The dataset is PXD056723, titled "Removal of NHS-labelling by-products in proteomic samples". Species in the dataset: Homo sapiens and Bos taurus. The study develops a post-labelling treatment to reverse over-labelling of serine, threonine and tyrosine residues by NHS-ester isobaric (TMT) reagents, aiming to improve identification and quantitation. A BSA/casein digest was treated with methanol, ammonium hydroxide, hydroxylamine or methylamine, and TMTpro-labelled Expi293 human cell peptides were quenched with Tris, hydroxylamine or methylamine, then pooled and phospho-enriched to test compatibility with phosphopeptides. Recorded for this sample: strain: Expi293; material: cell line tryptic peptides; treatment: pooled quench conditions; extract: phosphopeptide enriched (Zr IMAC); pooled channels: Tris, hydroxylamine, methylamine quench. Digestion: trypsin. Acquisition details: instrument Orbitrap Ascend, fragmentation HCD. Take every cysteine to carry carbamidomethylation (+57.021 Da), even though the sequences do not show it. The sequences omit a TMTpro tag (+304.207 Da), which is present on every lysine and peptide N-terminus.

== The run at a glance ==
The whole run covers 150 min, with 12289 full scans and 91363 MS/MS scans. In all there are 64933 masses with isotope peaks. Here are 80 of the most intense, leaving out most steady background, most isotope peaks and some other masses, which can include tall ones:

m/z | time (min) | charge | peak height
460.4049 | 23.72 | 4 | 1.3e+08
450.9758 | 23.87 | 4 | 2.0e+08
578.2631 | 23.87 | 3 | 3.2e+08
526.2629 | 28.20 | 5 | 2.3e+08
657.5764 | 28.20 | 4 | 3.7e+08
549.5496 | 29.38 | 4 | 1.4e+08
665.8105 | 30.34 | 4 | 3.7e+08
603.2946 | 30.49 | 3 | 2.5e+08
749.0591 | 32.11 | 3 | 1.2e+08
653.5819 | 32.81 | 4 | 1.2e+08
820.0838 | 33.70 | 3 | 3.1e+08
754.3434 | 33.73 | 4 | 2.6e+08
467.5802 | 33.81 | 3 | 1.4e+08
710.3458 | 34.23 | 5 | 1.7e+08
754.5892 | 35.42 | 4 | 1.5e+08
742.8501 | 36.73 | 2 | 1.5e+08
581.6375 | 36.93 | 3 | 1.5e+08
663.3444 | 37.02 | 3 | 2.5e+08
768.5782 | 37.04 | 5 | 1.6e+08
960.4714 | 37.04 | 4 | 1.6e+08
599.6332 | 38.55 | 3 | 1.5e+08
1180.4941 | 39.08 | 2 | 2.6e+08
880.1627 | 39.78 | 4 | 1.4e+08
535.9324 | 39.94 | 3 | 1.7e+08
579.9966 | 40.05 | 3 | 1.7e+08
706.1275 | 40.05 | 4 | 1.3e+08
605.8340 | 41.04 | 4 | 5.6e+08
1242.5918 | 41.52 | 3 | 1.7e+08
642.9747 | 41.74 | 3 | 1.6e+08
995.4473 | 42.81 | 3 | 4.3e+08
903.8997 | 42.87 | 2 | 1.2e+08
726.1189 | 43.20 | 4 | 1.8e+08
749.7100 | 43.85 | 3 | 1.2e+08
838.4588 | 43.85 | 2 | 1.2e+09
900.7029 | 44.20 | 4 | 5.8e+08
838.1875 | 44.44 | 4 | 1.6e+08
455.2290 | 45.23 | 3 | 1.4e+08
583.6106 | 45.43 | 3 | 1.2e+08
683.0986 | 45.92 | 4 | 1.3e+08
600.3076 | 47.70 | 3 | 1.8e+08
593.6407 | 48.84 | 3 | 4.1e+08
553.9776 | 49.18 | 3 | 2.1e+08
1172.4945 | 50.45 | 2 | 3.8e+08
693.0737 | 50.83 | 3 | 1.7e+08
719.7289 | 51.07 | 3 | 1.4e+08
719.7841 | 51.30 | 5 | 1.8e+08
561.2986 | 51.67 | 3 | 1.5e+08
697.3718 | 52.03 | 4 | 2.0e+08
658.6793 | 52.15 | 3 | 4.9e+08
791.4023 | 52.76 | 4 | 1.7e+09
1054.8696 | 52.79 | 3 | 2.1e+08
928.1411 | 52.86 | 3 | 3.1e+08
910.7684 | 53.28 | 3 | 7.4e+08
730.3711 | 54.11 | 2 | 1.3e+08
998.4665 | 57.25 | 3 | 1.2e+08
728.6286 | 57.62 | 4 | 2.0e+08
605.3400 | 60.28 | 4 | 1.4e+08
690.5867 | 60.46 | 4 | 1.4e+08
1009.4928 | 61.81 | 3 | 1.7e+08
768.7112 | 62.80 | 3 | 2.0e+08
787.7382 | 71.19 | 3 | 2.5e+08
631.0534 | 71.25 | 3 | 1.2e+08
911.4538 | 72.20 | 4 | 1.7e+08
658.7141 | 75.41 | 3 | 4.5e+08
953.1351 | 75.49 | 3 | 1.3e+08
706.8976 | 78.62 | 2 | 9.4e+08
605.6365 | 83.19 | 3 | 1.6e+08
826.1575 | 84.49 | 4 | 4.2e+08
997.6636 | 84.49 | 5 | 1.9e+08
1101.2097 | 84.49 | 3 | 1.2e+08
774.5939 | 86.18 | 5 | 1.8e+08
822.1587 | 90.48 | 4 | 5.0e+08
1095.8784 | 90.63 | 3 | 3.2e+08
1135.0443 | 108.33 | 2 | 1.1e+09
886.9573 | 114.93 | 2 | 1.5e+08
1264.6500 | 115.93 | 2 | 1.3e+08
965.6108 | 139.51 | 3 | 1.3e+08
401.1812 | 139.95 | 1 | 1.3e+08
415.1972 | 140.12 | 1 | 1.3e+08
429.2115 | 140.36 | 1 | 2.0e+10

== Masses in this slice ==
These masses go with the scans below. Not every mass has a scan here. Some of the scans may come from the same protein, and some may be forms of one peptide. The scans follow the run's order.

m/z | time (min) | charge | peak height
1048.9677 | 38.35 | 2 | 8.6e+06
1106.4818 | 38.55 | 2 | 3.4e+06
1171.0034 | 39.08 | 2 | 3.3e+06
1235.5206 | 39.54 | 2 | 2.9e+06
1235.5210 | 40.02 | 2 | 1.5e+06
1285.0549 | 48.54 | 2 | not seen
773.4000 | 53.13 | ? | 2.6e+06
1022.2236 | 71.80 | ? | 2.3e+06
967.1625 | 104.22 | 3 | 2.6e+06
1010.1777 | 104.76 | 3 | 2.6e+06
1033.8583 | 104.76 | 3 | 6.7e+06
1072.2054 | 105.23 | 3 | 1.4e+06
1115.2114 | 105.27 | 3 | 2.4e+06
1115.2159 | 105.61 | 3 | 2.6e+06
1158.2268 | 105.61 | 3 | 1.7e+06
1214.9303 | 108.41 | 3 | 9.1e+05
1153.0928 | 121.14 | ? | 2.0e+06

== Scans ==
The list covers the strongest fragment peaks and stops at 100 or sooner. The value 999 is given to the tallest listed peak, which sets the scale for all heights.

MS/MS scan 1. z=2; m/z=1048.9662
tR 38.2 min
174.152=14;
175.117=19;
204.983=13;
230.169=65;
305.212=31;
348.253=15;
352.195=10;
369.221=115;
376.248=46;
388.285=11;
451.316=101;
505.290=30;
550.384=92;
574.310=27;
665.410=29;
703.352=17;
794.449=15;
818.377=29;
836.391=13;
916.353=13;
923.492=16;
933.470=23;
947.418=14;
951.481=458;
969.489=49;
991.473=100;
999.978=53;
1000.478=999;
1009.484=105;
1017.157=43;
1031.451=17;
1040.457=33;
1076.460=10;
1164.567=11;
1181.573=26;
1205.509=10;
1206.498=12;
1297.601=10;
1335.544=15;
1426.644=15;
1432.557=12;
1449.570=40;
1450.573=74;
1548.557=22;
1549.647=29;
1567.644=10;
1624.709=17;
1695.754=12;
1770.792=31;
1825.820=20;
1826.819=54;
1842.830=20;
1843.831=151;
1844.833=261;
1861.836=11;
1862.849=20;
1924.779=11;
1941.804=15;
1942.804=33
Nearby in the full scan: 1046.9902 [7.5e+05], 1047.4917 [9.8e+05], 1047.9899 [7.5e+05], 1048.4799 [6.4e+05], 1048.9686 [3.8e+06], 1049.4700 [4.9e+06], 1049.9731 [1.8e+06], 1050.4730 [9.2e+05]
Sequence: AES(+79.97)EDEEEEDVK
ID confidence: near certain, 99%
Protein: Nucleophosmin (NPM1, P06748)
Identified fragments:
* 305.212 = cleaved tag
* 348.253 = a1
* 376.248 = b1
* 451.316 = y1
* 505.290 = b2
* 550.384 = y2
* 574.310 = b3-H3PO4
* 665.410 = y3
* 703.352 = b4-H3PO4
* 794.449 = y4
* 818.377 = b5-H3PO4
* 916.353 = b5
* 923.492 = y5
* 947.418 = b6-H3PO4
* 999.978 = precursor-H3PO4++
* 1040.457 = precursor-NH3++
* 1076.460 = b7-H3PO4
* 1181.573 = y7
* 1205.509 = b8-H3PO4
* 1449.570 = b10-H3PO4

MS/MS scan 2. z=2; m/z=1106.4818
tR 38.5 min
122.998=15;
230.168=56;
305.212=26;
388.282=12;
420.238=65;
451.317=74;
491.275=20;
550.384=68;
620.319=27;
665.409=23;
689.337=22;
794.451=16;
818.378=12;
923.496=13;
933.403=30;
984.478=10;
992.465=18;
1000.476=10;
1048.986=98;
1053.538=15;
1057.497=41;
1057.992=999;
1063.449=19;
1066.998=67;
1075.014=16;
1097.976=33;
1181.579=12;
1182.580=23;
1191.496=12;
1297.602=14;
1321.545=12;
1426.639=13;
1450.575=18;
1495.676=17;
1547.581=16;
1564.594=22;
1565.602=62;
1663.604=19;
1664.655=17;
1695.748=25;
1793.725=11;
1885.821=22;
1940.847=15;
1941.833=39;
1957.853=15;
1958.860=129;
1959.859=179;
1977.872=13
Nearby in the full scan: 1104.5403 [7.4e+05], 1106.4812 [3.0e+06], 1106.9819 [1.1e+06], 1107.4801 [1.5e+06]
Against scan 1, the neutral mass is about 115.03 Da heavier. Shared peaks include that scan's y1, y2, y3, y4, y5 and y7. Shifted by that mass: scan 1's b1 to 491.275 (b2 here), b2 to 620.319 (b3 here).
Sequence: DAES(+79.97)EDEEEEDVK
ID confidence: near certain, 99%
Protein: Nucleophosmin (NPM1, P06748)
Identified fragments:
* 305.212 = cleaved tag
* 420.238 = b1
* 451.317 = y1
* 491.275 = b2
* 550.384 = y2
* 620.319 = b3
* 665.409 = y3
* 689.337 = b4-H3PO4
* 794.451 = y4
* 818.378 = b5-H3PO4
* 923.496 = y5
* 933.403 = b6-H3PO4
* 1057.497 = precursor-H3PO4++
* 1097.976 = precursor-NH3++
* 1181.579 = y7
* 1191.496 = b8-H3PO4
* 1564.594 = b11-H3PO4

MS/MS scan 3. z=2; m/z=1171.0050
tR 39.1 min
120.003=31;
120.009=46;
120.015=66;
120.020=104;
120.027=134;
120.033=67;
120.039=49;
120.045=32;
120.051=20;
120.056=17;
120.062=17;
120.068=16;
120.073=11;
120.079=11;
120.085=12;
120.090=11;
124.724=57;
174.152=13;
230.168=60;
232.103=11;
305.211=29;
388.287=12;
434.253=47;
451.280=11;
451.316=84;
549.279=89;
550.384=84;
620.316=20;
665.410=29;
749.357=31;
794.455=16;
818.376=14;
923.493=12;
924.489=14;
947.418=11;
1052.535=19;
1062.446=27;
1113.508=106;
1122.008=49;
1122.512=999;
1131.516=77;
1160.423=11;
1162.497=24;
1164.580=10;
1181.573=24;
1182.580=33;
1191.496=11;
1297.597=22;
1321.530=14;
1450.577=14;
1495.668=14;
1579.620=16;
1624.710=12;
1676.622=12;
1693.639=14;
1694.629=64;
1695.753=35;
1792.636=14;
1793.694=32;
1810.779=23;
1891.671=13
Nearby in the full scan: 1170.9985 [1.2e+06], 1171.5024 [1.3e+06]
Relative to scan 2, this peptide measures about 129.05 Da heavier. The peaks in common include scan 2's y1, y2, y3, y4, y5 and y7. Moved by the same mass: that scan's b1 to 549.279 (b2 here), b2 to 620.316 (b3 here), b3 to 749.357 (b4 here).
Sequence: EDAES(+79.97)EDEEEEDVK
ID confidence: near certain, 99%
Protein: Nucleophosmin (NPM1, P06748)
Identified fragments:
* 305.211 = cleaved tag
* 434.253 = b1
* 451.316 = y1
* 549.279 = b2
* 550.384 = y2
* 620.316 = b3
* 665.410 = y3
* 749.357 = b4
* 794.455 = y4
* 818.376 = b5-H3PO4
* 923.493 = y5
* 947.418 = b6-H3PO4
* 1052.535 = y6
* 1062.446 = b7-H3PO4
* 1122.008 = precursor-H3PO4++
* 1160.423 = b7
* 1181.573 = y7
* 1182.580 = y7 isotope
* 1191.496 = b8-H3PO4
* 1693.639 = b12-H3PO4

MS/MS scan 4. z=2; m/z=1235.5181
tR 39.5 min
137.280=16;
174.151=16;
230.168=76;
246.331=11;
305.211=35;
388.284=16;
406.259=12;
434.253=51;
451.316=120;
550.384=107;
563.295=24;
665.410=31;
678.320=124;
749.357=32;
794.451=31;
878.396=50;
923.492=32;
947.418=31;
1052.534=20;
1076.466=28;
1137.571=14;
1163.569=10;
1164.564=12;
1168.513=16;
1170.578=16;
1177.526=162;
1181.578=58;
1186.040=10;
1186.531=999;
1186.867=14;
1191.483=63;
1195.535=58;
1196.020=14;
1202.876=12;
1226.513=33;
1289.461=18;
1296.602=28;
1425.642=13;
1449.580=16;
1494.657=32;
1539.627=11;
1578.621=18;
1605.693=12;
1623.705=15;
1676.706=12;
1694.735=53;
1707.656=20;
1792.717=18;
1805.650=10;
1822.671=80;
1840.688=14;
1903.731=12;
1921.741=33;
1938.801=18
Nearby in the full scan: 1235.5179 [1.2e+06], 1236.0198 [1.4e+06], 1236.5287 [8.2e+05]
Against scan 3, the neutral mass is about 129.03 Da heavier. The peaks in common include that scan's b1, y1, y2, y3, y4, y5, y6 and y7. Moved by the same mass: that scan's b2 to 678.320 (b3 here), b3 to 749.357 (b4 here), b4 to 878.396 (b5 here), b7 to 1289.461 (b8 here).
Sequence: EEDAES(+79.97)EDEEEEDVK
ID confidence: near certain, 99%
Protein: Nucleophosmin (NPM1, P06748)
Identified fragments:
* 305.211 = cleaved tag
* 406.259 = a1
* 434.253 = b1
* 451.316 = y1
* 550.384 = y2
* 563.295 = b2
* 665.410 = y3
* 678.320 = b3
* 749.357 = b4
* 794.451 = y4
* 878.396 = b5
* 923.492 = y5
* 947.418 = b6-H3PO4
* 1052.534 = y6
* 1076.466 = b7-H3PO4
* 1163.569 = y7-H2O
* 1164.564 = y7-H2O isotope
* 1181.578 = y7
* 1186.531 = precursor-H3PO4++
* 1191.483 = b8-H3PO4
* 1226.513 = precursor-H2O++
* 1289.461 = b8
* 1296.602 = y8
* 1425.642 = y9
* 1449.580 = b10-H3PO4
* 1494.657 = y10-H3PO4
* 1578.621 = b11-H3PO4
* 1623.705 = y11-H3PO4
* 1694.735 = y12-H3PO4
* 1707.656 = b12-H3PO4
* 1792.717 = y12
* 1822.671 = b13-H3PO4
* 1921.741 = b14-H3PO4
* 1938.801 = y14-H3PO4

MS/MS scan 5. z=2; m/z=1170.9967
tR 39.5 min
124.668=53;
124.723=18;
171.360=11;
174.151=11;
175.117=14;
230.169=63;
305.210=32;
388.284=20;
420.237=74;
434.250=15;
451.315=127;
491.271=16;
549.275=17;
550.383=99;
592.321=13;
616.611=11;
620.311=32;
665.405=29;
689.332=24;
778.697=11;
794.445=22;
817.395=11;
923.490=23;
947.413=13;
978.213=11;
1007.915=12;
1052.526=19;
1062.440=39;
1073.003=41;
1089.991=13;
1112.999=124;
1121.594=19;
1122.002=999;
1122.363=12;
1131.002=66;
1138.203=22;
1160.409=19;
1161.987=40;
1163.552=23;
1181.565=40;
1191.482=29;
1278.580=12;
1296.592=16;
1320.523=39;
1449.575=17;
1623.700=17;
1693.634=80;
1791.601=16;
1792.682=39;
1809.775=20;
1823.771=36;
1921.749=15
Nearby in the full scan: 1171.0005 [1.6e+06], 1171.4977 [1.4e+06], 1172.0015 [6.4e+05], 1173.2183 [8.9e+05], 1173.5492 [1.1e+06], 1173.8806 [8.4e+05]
Same precursor as scan 3 and at about the same time. Recurring here: scan 3's b7, y1, y2, y3, y4, y5, y6 and y7.
Sequence: EDAES(+79.97)EDEEEEDVK
ID confidence: near certain, 98%
Protein: Nucleophosmin (NPM1, P06748)
Identified fragments:
* 305.210 = cleaved tag
* 434.250 = b1
* 451.315 = y1
* 549.275 = b2
* 550.383 = y2
* 592.321 = a3
* 620.311 = b3
* 665.405 = y3
* 794.445 = y4
* 923.490 = y5
* 947.413 = b6-H3PO4
* 1052.526 = y6
* 1062.440 = b7-H3PO4
* 1122.002 = precursor-H3PO4++
* 1160.409 = b7
* 1161.987 = precursor-H2O++
* 1163.552 = y7-H2O
* 1181.565 = y7
* 1191.482 = b8-H3PO4
* 1278.580 = y8-H2O
* 1296.592 = y8
* 1320.523 = b9-H3PO4
* 1623.700 = y11-H3PO4
* 1693.634 = b12-H3PO4
* 1791.601 = b12

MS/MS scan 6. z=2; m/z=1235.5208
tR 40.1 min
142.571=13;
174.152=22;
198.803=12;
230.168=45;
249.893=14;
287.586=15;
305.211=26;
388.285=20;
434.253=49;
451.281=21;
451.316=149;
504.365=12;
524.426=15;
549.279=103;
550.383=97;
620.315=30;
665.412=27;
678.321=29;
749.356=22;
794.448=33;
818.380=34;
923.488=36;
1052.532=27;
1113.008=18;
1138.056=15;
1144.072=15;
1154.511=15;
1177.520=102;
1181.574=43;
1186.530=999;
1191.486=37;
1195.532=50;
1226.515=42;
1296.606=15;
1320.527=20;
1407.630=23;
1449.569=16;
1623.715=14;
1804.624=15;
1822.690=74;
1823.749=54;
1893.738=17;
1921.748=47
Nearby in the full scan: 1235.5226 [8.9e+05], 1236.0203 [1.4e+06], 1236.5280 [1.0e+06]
The same precursor as scan 4. Recurring here: scan 4's y1, y2, y3, y4, y5, y6, y7 and y8.
Sequence: EEDAES(+79.97)EDEEEEDVK
ID confidence: near certain, 98%
Protein: Nucleophosmin (NPM1, P06748)
Identified fragments:
* 305.211 = cleaved tag
* 434.253 = b1
* 451.316 = y1
* 550.383 = y2
* 665.412 = y3
* 678.321 = b3
* 749.356 = b4
* 794.448 = y4
* 923.488 = y5
* 1052.532 = y6
* 1181.574 = y7
* 1186.530 = precursor-H3PO4++
* 1191.486 = b8-H3PO4
* 1226.515 = precursor-H2O++
* 1296.606 = y8
* 1320.527 = b9-H3PO4
* 1407.630 = y9-H2O
* 1449.569 = b10-H3PO4
* 1623.715 = y11-H3PO4
* 1822.690 = b13-H3PO4
* 1921.748 = b14-H3PO4

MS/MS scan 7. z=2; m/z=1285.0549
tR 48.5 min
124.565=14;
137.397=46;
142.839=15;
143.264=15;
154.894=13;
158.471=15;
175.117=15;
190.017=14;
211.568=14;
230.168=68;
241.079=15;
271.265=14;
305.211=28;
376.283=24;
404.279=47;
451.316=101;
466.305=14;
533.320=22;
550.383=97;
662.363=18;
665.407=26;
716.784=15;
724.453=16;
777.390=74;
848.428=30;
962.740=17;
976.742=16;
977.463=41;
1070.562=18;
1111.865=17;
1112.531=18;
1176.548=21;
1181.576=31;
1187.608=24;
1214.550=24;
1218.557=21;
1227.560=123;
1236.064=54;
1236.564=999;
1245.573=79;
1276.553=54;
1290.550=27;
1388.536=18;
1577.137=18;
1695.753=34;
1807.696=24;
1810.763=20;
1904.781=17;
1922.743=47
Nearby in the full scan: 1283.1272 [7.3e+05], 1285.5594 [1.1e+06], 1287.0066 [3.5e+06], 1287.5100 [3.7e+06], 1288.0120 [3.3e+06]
Compared with scan 6, this peptide measures about 99.07 Da heavier. Shared peaks include that scan's y1, y2, y3 and y7. Shifted by that mass: scan 6's b1 to 533.320 (b2 here), b3 to 777.390 (b4 here), b4 to 848.428 (b5 here).
Sequence: VEEDAES(+79.97)EDEEEEDVK
ID confidence: near certain, 99%
Protein: Nucleophosmin (NPM1, P06748)
Identified fragments:
* 305.211 = cleaved tag
* 376.283 = a1
* 404.279 = b1
* 451.316 = y1
* 533.320 = b2
* 550.383 = y2
* 662.363 = b3
* 665.407 = y3
* 777.390 = b4
* 848.428 = b5
* 977.463 = b6
* 1181.576 = y7
* 1236.064 = precursor-H3PO4++
* 1276.553 = precursor-NH3++
* 1290.550 = b9-H3PO4
* 1388.536 = b9

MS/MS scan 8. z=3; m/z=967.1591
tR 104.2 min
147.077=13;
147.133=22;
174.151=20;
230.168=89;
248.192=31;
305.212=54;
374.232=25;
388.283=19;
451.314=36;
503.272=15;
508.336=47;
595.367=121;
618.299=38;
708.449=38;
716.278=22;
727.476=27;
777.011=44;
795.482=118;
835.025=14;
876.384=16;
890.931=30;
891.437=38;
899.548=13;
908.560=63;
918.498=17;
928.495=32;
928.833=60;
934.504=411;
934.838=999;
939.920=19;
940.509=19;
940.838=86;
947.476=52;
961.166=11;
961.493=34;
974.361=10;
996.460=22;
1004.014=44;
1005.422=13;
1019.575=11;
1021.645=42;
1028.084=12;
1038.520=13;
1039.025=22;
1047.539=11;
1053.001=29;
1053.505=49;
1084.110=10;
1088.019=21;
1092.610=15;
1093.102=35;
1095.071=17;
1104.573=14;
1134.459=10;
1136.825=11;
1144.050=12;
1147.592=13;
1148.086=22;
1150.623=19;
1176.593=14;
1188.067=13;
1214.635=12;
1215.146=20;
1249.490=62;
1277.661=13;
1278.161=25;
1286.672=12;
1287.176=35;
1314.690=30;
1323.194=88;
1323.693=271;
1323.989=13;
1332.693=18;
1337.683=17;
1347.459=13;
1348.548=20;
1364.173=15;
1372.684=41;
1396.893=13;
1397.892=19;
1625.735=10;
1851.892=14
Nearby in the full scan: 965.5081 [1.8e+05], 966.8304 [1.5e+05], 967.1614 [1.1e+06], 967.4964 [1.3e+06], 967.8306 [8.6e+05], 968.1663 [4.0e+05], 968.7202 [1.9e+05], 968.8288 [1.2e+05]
Sequence: S(+79.97)EDEEEEDVKLLSISGK
ID confidence: near certain, 99%
Protein: Nucleophosmin (NPM1, P06748)
Identified fragments:
* 305.212 = cleaved tag
* 451.314 = y1
* 503.272 = b2-H3PO4
* 508.336 = y2
* 595.367 = y3
* 618.299 = b3-H3PO4
* 708.449 = y4
* 716.278 = b3
* 727.476 = y8++
* 777.011 = y9++
* 795.482 = y5
* 876.384 = b5-H3PO4
* 890.931 = b10-H3PO4++
* 891.437 = b10-H3PO4++ isotope
* 908.560 = y6
* 934.504 = precursor-H3PO4+++
* 934.838 = precursor-H3PO4+++ isotope
* 939.920 = b10++
* 947.476 = b11-H3PO4++
* 961.166 = precursor-H2O+++
* 961.493 = precursor-NH3+++
* 974.361 = b5
* 996.460 = b11++
* 1004.014 = b12-H3PO4++
* 1005.422 = b6-H3PO4
* 1019.575 = y13-NH3++
* 1021.645 = y7
* 1028.084 = y13++
* 1053.001 = b12++
* 1053.505 = b12++ isotope
* 1092.610 = y14++
* 1093.102 = y14++ isotope
* 1134.459 = b7-H3PO4
* 1144.050 = b14-H2O++
* 1147.592 = b15-H3PO4++
* 1148.086 = b15-H3PO4++ isotope
* 1188.067 = b15-NH3++
* 1214.635 = y16++
* 1215.146 = y16++ isotope
* 1249.490 = b8-H3PO4
* 1347.459 = b8
* 1348.548 = b9-H3PO4

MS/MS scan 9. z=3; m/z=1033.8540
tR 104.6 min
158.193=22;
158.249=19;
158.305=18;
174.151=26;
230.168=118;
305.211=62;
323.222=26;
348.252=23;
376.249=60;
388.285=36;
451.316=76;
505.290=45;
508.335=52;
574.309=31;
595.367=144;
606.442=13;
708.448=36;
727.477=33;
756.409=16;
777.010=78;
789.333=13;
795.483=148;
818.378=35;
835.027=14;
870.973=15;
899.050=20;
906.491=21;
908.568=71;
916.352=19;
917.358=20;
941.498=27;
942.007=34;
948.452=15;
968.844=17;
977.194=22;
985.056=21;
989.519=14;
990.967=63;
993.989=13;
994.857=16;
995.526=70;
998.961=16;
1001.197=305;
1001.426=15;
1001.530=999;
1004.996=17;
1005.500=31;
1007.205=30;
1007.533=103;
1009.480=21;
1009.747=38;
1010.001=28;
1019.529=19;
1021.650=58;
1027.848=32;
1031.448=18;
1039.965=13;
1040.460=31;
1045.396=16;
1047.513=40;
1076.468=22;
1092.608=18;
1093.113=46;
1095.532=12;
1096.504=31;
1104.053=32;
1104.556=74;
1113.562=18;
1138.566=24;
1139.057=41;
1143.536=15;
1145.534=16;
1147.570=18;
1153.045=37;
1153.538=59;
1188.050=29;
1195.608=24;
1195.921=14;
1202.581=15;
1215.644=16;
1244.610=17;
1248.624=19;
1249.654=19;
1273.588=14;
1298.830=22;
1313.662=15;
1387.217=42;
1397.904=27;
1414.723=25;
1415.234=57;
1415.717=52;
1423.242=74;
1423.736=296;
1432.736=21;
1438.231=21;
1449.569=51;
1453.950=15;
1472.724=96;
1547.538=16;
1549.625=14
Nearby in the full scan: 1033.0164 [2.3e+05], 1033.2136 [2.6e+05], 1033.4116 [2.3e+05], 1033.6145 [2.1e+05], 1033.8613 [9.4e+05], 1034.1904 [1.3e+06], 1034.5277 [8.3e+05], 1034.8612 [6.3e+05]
Compared with scan 8, this peptide measures about 200.08 Da heavier. The peaks in common include that scan's y3, y4, y5, y6, y7, y8++, y9++ and y14++. Shifted by that mass, divided by the ion's charge: scan 8's b3 to 916.352 (b5 here), b8 to 1547.538 (b10 here), b10++ to 1039.965 (b12++ here), b11++ to 1096.504 (b13++ here), b12++ to 1153.045 (b14++ here).
Sequence: AES(+79.97)EDEEEEDVKLLSISGK
ID confidence: near certain, 99%
Protein: Nucleophosmin (NPM1, P06748)
Identified fragments:
* 305.211 = cleaved tag
* 348.252 = a1
* 376.249 = b1
* 451.316 = y1
* 505.290 = b2
* 508.335 = y2
* 574.309 = b3-H3PO4
* 595.367 = y3
* 708.448 = y4
* 727.477 = y8++
* 777.010 = y9++
* 795.483 = y5
* 818.378 = b5-H3PO4
* 899.050 = y11++
* 908.568 = y6
* 916.352 = b5
* 917.358 = b5 isotope
* 990.967 = b12-H3PO4++
* 1001.197 = precursor-H3PO4+++
* 1001.530 = precursor-H3PO4+++ isotope
* 1021.650 = y7
* 1027.848 = precursor-H2O+++
* 1031.448 = b12-NH3++
* 1039.965 = b12++
* 1040.460 = b12++ isotope
* 1045.396 = b6
* 1047.513 = b13-H3PO4++
* 1076.468 = b7-H3PO4
* 1092.608 = y14++
* 1096.504 = b13++
* 1104.053 = b14-H3PO4++
* 1104.556 = b14-H3PO4++ isotope
* 1147.570 = b15-H3PO4++
* 1153.045 = b14++
* 1153.538 = b14++ isotope
* 1188.050 = b15-NH3++
* 1313.662 = y18-H3PO4++
* 1449.569 = b10-H3PO4
* 1453.950 = y8
* 1547.538 = b10

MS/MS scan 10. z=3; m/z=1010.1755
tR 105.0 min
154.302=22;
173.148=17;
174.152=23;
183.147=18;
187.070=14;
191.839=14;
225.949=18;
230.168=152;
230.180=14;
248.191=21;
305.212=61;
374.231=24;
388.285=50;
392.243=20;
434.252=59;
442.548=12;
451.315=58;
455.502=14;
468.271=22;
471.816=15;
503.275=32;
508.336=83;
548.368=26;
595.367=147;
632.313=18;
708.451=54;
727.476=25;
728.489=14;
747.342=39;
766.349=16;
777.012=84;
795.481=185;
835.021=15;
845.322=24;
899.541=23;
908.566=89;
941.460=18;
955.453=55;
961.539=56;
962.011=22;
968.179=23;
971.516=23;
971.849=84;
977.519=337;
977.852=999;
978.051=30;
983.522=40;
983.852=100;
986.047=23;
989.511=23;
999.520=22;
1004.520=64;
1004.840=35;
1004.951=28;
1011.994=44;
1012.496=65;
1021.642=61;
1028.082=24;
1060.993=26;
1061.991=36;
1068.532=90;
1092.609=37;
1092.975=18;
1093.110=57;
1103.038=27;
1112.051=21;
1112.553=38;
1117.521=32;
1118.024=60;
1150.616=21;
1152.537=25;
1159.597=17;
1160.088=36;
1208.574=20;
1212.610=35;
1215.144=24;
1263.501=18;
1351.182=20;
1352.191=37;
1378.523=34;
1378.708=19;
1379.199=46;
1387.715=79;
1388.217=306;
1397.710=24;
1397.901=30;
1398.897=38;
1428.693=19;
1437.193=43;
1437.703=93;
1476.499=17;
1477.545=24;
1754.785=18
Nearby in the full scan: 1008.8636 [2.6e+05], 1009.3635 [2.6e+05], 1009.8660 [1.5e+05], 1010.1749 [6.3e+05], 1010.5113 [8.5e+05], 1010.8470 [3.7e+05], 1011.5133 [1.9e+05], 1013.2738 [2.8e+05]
Against scan 9, this peptide measures about 71.04 Da lighter. The two peak together, so the shorter may have broken off the longer in the ion source. The peaks in common include scan 9's y3, y4, y5, y6, y7, y8++, y9++ and y14++. Moved by the same mass, divided by the ion's charge: scan 9's b2 to 434.252 (b1 here), b5 to 845.322 (b4 here), b10 to 1476.499 (b9 here), b13++ to 1060.993 (b12++ here), b14++ to 1117.521 (b13++ here).
Sequence: ES(+79.97)EDEEEEDVKLLSISGK
ID confidence: near certain, 99%
Protein: Nucleophosmin (NPM1, P06748)
Identified fragments:
* 305.212 = cleaved tag
* 434.252 = b1
* 451.315 = y1
* 503.275 = b2-H3PO4
* 508.336 = y2
* 595.367 = y3
* 632.313 = b3-H3PO4
* 708.451 = y4
* 727.476 = y8++
* 747.342 = b4-H3PO4
* 777.012 = y9++
* 795.481 = y5
* 845.322 = b4
* 908.566 = y6
* 955.453 = b11-H3PO4++
* 977.519 = precursor-H3PO4+++
* 977.852 = precursor-H3PO4+++ isotope
* 1011.994 = b12-H3PO4++
* 1012.496 = b12-H3PO4++ isotope
* 1021.642 = y7
* 1028.082 = y13++
* 1060.993 = b12++
* 1068.532 = b13-H3PO4++
* 1092.609 = y14++
* 1093.110 = y14++ isotope
* 1112.051 = b14-H3PO4++
* 1112.553 = b14-H3PO4++ isotope
* 1117.521 = b13++
* 1118.024 = b13++ isotope
* 1152.537 = b14-NH3++
* 1208.574 = b15-H2O++
* 1263.501 = b8-H3PO4
* 1378.523 = b9-H3PO4
* 1476.499 = b9

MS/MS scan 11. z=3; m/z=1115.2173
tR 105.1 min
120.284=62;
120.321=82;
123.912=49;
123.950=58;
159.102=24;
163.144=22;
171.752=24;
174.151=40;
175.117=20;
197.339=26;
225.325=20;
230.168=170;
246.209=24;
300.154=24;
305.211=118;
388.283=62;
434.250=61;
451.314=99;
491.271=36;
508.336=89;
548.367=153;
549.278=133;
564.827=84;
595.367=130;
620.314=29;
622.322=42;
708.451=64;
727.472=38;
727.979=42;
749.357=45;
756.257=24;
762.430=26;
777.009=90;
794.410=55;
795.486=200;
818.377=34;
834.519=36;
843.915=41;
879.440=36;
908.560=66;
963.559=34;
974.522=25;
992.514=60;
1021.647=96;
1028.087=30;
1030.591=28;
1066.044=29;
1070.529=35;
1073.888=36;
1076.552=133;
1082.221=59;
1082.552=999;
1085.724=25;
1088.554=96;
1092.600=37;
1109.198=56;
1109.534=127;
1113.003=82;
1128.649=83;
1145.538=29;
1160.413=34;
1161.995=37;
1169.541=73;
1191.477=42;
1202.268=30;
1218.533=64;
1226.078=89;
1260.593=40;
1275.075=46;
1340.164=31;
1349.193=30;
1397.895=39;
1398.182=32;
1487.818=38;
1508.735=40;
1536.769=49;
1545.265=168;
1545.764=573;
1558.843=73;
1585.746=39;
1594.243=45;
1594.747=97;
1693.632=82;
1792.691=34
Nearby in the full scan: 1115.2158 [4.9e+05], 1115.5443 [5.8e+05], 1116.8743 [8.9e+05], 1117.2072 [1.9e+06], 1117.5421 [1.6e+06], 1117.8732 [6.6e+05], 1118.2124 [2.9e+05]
Relative to scan 9, the neutral mass is about 244.09 Da heavier. The peaks in common include scan 9's y3, y4, y5, y6, y7, y8++, y9++ and y14++. Shifted by that mass, divided by the ion's charge: that scan's b12++ to 1161.995 (b14++ here), b13++ to 1218.533 (b15++ here), b14++ to 1275.075 (b16++ here).
Sequence: EDAES(+79.97)EDEEEEDVKLLSISGK
ID confidence: near certain, 99%
Protein: Nucleophosmin (NPM1, P06748)
Identified fragments:
* 305.211 = cleaved tag
* 434.250 = b1
* 451.314 = y1
* 508.336 = y2
* 549.278 = b2
* 595.367 = y3
* 620.314 = b3
* 708.451 = y4
* 727.472 = y8++
* 727.979 = y8++ isotope
* 749.357 = b4
* 777.009 = y9++
* 795.486 = y5
* 818.377 = b5-H3PO4
* 834.519 = y10++
* 908.560 = y6
* 963.559 = y12++
* 1021.647 = y7
* 1028.087 = y13++
* 1082.552 = precursor-H3PO4+++
* 1092.600 = y14++
* 1109.198 = precursor-H2O+++
* 1109.534 = precursor-NH3+++
* 1113.003 = b14-H3PO4++
* 1160.413 = b7
* 1161.995 = b14++
* 1169.541 = b15-H3PO4++
* 1191.477 = b8-H3PO4
* 1218.533 = b15++
* 1226.078 = b16-H3PO4++
* 1275.075 = b16++
* 1349.193 = y19-H3PO4++
* 1398.182 = y19++
* 1693.632 = b12-H3PO4
* 1792.691 = b13-H3PO4

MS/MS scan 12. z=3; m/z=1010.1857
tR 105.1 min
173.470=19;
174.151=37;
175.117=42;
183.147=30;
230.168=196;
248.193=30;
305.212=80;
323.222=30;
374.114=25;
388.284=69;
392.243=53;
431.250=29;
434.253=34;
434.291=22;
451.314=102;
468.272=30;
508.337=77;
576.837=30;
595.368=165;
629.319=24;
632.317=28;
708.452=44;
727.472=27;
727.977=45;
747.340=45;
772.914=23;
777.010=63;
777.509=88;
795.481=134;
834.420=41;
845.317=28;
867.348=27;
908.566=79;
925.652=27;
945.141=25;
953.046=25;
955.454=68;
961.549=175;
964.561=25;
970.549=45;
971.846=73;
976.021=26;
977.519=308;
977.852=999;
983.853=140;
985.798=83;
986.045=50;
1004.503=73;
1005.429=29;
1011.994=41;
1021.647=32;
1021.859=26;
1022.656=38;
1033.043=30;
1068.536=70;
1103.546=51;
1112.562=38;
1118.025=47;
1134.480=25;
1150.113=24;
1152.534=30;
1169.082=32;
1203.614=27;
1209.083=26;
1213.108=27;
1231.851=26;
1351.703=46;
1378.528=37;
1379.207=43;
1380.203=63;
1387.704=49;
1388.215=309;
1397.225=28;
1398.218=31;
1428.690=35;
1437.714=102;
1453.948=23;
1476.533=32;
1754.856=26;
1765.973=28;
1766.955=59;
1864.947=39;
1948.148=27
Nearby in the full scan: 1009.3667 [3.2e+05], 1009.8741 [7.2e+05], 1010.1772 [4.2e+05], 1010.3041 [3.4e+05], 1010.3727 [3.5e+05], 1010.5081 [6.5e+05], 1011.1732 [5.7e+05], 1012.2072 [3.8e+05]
The same precursor as scan 10 and at about the same time. Shared peaks include that scan's y2, y3, y4, y5, y6, y7, y8++ and y9++.
Sequence: ES(+79.97)EDEEEEDVKLLSISGK
ID confidence: near certain, 99%
Protein: Nucleophosmin (NPM1, P06748)
Identified fragments:
* 305.212 = cleaved tag
* 374.114 = internal EDE
* 434.253 = b1
* 434.291 = y1-NH3
* 451.314 = y1
* 508.337 = y2
* 595.368 = y3
* 632.317 = b3-H3PO4
* 708.452 = y4
* 727.472 = y8++
* 727.977 = y8++ isotope
* 747.340 = b4-H3PO4
* 777.010 = y9++
* 777.509 = y9++ isotope
* 795.481 = y5
* 845.317 = b4
* 908.566 = y6
* 955.454 = b11-H3PO4++
* 977.519 = precursor-H3PO4+++
* 977.852 = precursor-H3PO4+++ isotope
* 1004.503 = precursor-NH3+++
* 1005.429 = b6-H3PO4
* 1011.994 = b12-H3PO4++
* 1021.647 = y7
* 1022.656 = y7 isotope
* 1068.536 = b13-H3PO4++
* 1150.113 = y15++
* 1152.534 = b14-NH3++
* 1378.528 = b9-H3PO4
* 1453.948 = y8

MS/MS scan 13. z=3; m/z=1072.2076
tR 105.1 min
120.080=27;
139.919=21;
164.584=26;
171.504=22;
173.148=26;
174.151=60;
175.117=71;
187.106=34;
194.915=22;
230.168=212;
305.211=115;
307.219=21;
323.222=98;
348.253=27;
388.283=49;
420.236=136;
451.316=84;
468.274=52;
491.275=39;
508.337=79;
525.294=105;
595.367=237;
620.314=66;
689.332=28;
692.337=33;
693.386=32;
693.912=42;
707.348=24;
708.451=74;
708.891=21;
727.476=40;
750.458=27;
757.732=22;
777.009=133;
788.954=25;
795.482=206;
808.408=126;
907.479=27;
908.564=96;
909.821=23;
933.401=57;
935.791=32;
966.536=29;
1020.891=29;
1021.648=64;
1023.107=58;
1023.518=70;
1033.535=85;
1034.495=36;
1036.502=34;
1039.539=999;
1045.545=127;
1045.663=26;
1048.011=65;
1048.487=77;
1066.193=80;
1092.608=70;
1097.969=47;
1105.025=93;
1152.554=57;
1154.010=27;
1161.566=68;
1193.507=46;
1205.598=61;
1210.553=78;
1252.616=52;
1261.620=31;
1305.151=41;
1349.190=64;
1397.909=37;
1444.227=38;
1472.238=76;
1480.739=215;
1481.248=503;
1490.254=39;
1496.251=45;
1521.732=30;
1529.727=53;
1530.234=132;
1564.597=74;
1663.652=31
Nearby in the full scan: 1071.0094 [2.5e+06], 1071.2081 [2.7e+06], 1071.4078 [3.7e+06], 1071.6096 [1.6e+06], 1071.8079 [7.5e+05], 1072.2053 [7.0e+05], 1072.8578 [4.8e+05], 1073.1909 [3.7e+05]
Against scan 9, the neutral mass is about 115.06 Da heavier. The peaks in common include scan 9's y3, y4, y5, y6, y7, y8++, y9++ and y14++. Moved by the same mass, divided by the ion's charge: scan 9's b13++ to 1154.010 (b14++ here), b14++ to 1210.553 (b15++ here).
Sequence: DAES(+79.97)EDEEEEDVKLLSISGK
ID confidence: near certain, 99%
Protein: Nucleophosmin (NPM1, P06748)
Identified fragments:
* 305.211 = cleaved tag
* 420.236 = b1
* 451.316 = y1
* 491.275 = b2
* 508.337 = y2
* 595.367 = y3
* 620.314 = b3
* 689.332 = b4-H3PO4
* 708.451 = y4
* 727.476 = y8++
* 777.009 = y9++
* 795.482 = y5
* 908.564 = y6
* 933.401 = b6-H3PO4
* 1021.648 = y7
* 1039.539 = precursor-H3PO4+++
* 1048.487 = b13-H3PO4++
* 1066.193 = precursor-H2O+++
* 1092.608 = y14++
* 1105.025 = b14-H3PO4++
* 1154.010 = b14++
* 1161.566 = b15-H3PO4++
* 1210.553 = b15++
* 1261.620 = b17-H3PO4++
* 1305.151 = b18-H3PO4++
* 1349.190 = y19-H3PO4++
* 1564.597 = b11-H3PO4
* 1663.652 = b12-H3PO4

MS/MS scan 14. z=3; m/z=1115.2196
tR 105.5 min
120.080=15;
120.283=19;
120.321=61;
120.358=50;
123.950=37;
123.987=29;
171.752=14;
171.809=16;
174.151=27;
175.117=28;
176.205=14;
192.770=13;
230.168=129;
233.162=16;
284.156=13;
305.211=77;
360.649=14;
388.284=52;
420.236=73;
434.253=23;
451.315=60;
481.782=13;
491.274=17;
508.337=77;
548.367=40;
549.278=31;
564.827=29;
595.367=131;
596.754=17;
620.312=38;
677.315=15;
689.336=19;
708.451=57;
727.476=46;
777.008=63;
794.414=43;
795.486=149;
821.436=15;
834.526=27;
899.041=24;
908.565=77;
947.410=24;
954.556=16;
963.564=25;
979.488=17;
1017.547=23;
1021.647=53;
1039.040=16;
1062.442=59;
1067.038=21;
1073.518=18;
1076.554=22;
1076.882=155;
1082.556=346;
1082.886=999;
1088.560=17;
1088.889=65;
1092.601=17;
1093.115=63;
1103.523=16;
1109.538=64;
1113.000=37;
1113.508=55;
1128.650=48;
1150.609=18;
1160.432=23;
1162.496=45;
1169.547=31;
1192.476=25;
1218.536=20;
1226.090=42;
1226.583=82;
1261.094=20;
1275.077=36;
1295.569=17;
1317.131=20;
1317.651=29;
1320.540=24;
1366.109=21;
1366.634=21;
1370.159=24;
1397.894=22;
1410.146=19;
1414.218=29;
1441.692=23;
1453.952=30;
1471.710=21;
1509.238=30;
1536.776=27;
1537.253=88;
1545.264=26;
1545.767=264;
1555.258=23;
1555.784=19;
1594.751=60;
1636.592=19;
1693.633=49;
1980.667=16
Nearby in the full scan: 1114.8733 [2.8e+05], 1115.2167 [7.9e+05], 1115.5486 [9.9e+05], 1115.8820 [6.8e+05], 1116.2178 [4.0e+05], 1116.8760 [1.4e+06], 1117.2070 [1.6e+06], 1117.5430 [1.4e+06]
The same precursor as scan 11 and at about the same time. Shared peaks include scan 11's y5, y6, y7, y8++, y9++, y10++, y12++ and y14++.
Sequence: EDAES(+79.97)EDEEEEDVKLLSISGK
ID confidence: near certain, 98%
Protein: Nucleophosmin (NPM1, P06748)
Identified fragments:
* 305.211 = cleaved tag
* 434.253 = b1
* 451.315 = y1
* 508.337 = y2
* 549.278 = b2
* 595.367 = y3
* 620.312 = b3
* 708.451 = y4
* 727.476 = y8++
* 777.008 = y9++
* 795.486 = y5
* 834.526 = y10++
* 899.041 = y11++
* 908.565 = y6
* 947.410 = b6-H3PO4
* 954.556 = y12-H2O++
* 963.564 = y12++
* 1021.647 = y7
* 1062.442 = b7-H3PO4
* 1082.556 = precursor-H3PO4+++
* 1082.886 = precursor-H3PO4+++ isotope
* 1092.601 = y14++
* 1109.538 = precursor-NH3+++
* 1113.000 = b14-H3PO4++
* 1113.508 = b14-H3PO4++ isotope
* 1160.432 = b7
* 1169.547 = b15-H3PO4++
* 1218.536 = b15++
* 1226.090 = b16-H3PO4++
* 1226.583 = b16-H3PO4++ isotope
* 1275.077 = b16++
* 1320.540 = b9-H3PO4
* 1366.634 = b18-NH3++
* 1410.146 = b19-NH3++
* 1453.952 = y8
* 1693.633 = b12-H3PO4

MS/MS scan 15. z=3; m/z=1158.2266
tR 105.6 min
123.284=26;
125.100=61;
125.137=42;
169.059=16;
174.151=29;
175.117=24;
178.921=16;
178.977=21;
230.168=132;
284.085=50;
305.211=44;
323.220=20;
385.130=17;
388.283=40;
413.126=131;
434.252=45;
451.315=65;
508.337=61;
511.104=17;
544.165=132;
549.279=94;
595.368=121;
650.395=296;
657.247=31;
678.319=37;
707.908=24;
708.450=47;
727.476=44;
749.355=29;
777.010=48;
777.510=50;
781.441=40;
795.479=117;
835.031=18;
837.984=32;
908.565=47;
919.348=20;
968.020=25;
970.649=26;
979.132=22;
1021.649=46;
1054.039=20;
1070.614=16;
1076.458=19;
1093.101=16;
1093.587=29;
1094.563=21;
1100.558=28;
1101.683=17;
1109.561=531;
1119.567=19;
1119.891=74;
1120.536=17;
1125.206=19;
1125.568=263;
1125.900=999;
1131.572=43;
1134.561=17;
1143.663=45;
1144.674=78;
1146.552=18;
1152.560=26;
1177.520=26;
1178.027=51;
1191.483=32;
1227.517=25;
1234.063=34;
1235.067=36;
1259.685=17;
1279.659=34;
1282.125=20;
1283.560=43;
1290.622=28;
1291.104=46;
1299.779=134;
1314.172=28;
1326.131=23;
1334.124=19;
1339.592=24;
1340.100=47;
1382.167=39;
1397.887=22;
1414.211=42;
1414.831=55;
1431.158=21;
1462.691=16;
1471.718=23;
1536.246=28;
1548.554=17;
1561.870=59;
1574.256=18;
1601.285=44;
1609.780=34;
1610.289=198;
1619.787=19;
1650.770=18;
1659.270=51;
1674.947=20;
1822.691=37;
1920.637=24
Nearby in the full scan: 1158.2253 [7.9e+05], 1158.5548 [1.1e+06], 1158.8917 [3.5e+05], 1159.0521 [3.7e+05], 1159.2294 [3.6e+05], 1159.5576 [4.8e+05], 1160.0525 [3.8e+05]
Relative to scan 14, the neutral mass is about 129.02 Da heavier. The two peak together, so the shorter may have broken off the longer in the ion source. Recurring here: that scan's y2, y3, y4, y5, y6, y7, y8++ and y9++. Moved by the same mass, divided by the ion's charge: that scan's b16++ to 1339.592 (b17++ here).
Sequence: EEDAES(+79.97)EDEEEEDVKLLSISGK
ID confidence: near certain, 98%
Protein: Nucleophosmin (NPM1, P06748)
Identified fragments:
* 305.211 = cleaved tag
* 434.252 = b1
* 451.315 = y1
* 508.337 = y2
* 595.368 = y3
* 678.319 = b3
* 708.450 = y4
* 727.476 = y8++
* 749.355 = b4
* 777.010 = y9++
* 777.510 = y9++ isotope
* 795.479 = y5
* 908.565 = y6
* 1021.649 = y7
* 1076.458 = b7-H3PO4
* 1125.568 = precursor-H3PO4+++
* 1125.900 = precursor-H3PO4+++ isotope
* 1177.520 = b15-H3PO4++
* 1178.027 = b15-H3PO4++ isotope
* 1191.483 = b8-H3PO4
* 1234.063 = b16-H3PO4++
* 1334.124 = b18-H3PO4++
* 1339.592 = b17++
* 1340.100 = b17++ isotope
* 1462.691 = b21-H3PO4++
* 1822.691 = b13-H3PO4
* 1920.637 = b13

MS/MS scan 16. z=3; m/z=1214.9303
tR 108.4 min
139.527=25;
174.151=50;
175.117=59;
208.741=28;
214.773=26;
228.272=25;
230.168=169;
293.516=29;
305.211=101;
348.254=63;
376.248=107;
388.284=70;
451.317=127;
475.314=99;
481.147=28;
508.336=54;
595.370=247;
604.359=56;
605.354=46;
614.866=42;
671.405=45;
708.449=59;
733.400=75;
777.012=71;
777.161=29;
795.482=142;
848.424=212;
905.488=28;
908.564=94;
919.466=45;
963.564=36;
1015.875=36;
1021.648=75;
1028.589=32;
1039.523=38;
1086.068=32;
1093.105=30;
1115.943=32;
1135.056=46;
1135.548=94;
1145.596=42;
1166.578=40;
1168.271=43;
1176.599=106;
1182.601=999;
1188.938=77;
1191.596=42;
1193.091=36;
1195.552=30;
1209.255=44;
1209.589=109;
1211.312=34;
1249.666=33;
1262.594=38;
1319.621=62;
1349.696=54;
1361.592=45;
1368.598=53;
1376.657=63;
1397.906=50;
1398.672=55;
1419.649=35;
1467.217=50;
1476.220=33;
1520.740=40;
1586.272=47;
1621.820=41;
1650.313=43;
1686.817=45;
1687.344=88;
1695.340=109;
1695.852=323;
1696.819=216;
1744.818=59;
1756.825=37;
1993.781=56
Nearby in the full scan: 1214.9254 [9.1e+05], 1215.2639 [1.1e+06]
Against scan 15, the neutral mass is about 170.11 Da heavier. The peaks in common include scan 15's y1, y2, y3, y4, y5, y6, y7 and y9++. Shifted by that mass: that scan's b1 to 604.359 (b3 here), b3 to 848.424 (b5 here), b4 to 919.466 (b6 here).
Sequence: AVEEDAES(+79.97)EDEEEEDVKLLSISGK
ID confidence: near certain, 99%
Protein: Nucleophosmin (NPM1, P06748)
Identified fragments:
* 305.211 = cleaved tag
* 348.254 = a1
* 376.248 = b1
* 451.317 = y1
* 475.314 = b2
* 508.336 = y2
* 595.370 = y3
* 604.359 = b3
* 708.449 = y4
* 733.400 = b4
* 777.012 = y9++
* 795.482 = y5
* 848.424 = b5
* 908.564 = y6
* 919.466 = b6
* 963.564 = y12++
* 1021.648 = y7
* 1209.255 = precursor-NH3+++
* 1209.589 = precursor-NH3+++ isotope
* 1361.592 = b10-H3PO4

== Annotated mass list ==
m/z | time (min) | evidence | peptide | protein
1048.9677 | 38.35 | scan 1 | AES(+79.97)EDEEEEDVK | NPM1
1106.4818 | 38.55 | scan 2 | DAES(+79.97)EDEEEEDVK | NPM1
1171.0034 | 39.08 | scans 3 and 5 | EDAES(+79.97)EDEEEEDVK | NPM1
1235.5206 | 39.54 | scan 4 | EEDAES(+79.97)EDEEEEDVK | NPM1
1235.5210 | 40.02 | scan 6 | EEDAES(+79.97)EDEEEEDVK | NPM1
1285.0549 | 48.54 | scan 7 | VEEDAES(+79.97)EDEEEEDVK | NPM1
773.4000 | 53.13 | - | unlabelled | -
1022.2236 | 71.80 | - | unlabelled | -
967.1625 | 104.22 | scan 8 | S(+79.97)EDEEEEDVKLLSISGK | NPM1
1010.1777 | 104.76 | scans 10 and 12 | ES(+79.97)EDEEEEDVKLLSISGK | NPM1
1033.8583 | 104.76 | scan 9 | AES(+79.97)EDEEEEDVKLLSISGK | NPM1
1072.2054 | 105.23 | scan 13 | DAES(+79.97)EDEEEEDVKLLSISGK | NPM1
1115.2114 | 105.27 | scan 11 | EDAES(+79.97)EDEEEEDVKLLSISGK | NPM1
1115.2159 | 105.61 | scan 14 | EDAES(+79.97)EDEEEEDVKLLSISGK | NPM1
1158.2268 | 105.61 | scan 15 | EEDAES(+79.97)EDEEEEDVKLLSISGK | NPM1
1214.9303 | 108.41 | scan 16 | AVEEDAES(+79.97)EDEEEEDVKLLSISGK | NPM1
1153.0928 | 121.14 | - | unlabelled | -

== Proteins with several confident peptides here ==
- Scans 1, 2, 3, 4, 5, 6, 7, 8, 9, 10, 11, 12, 13, 14, 15 and 16: 12 peptides of Nucleophosmin (NPM1, P06748). These scans cover residues 118-141 of its 294 residues.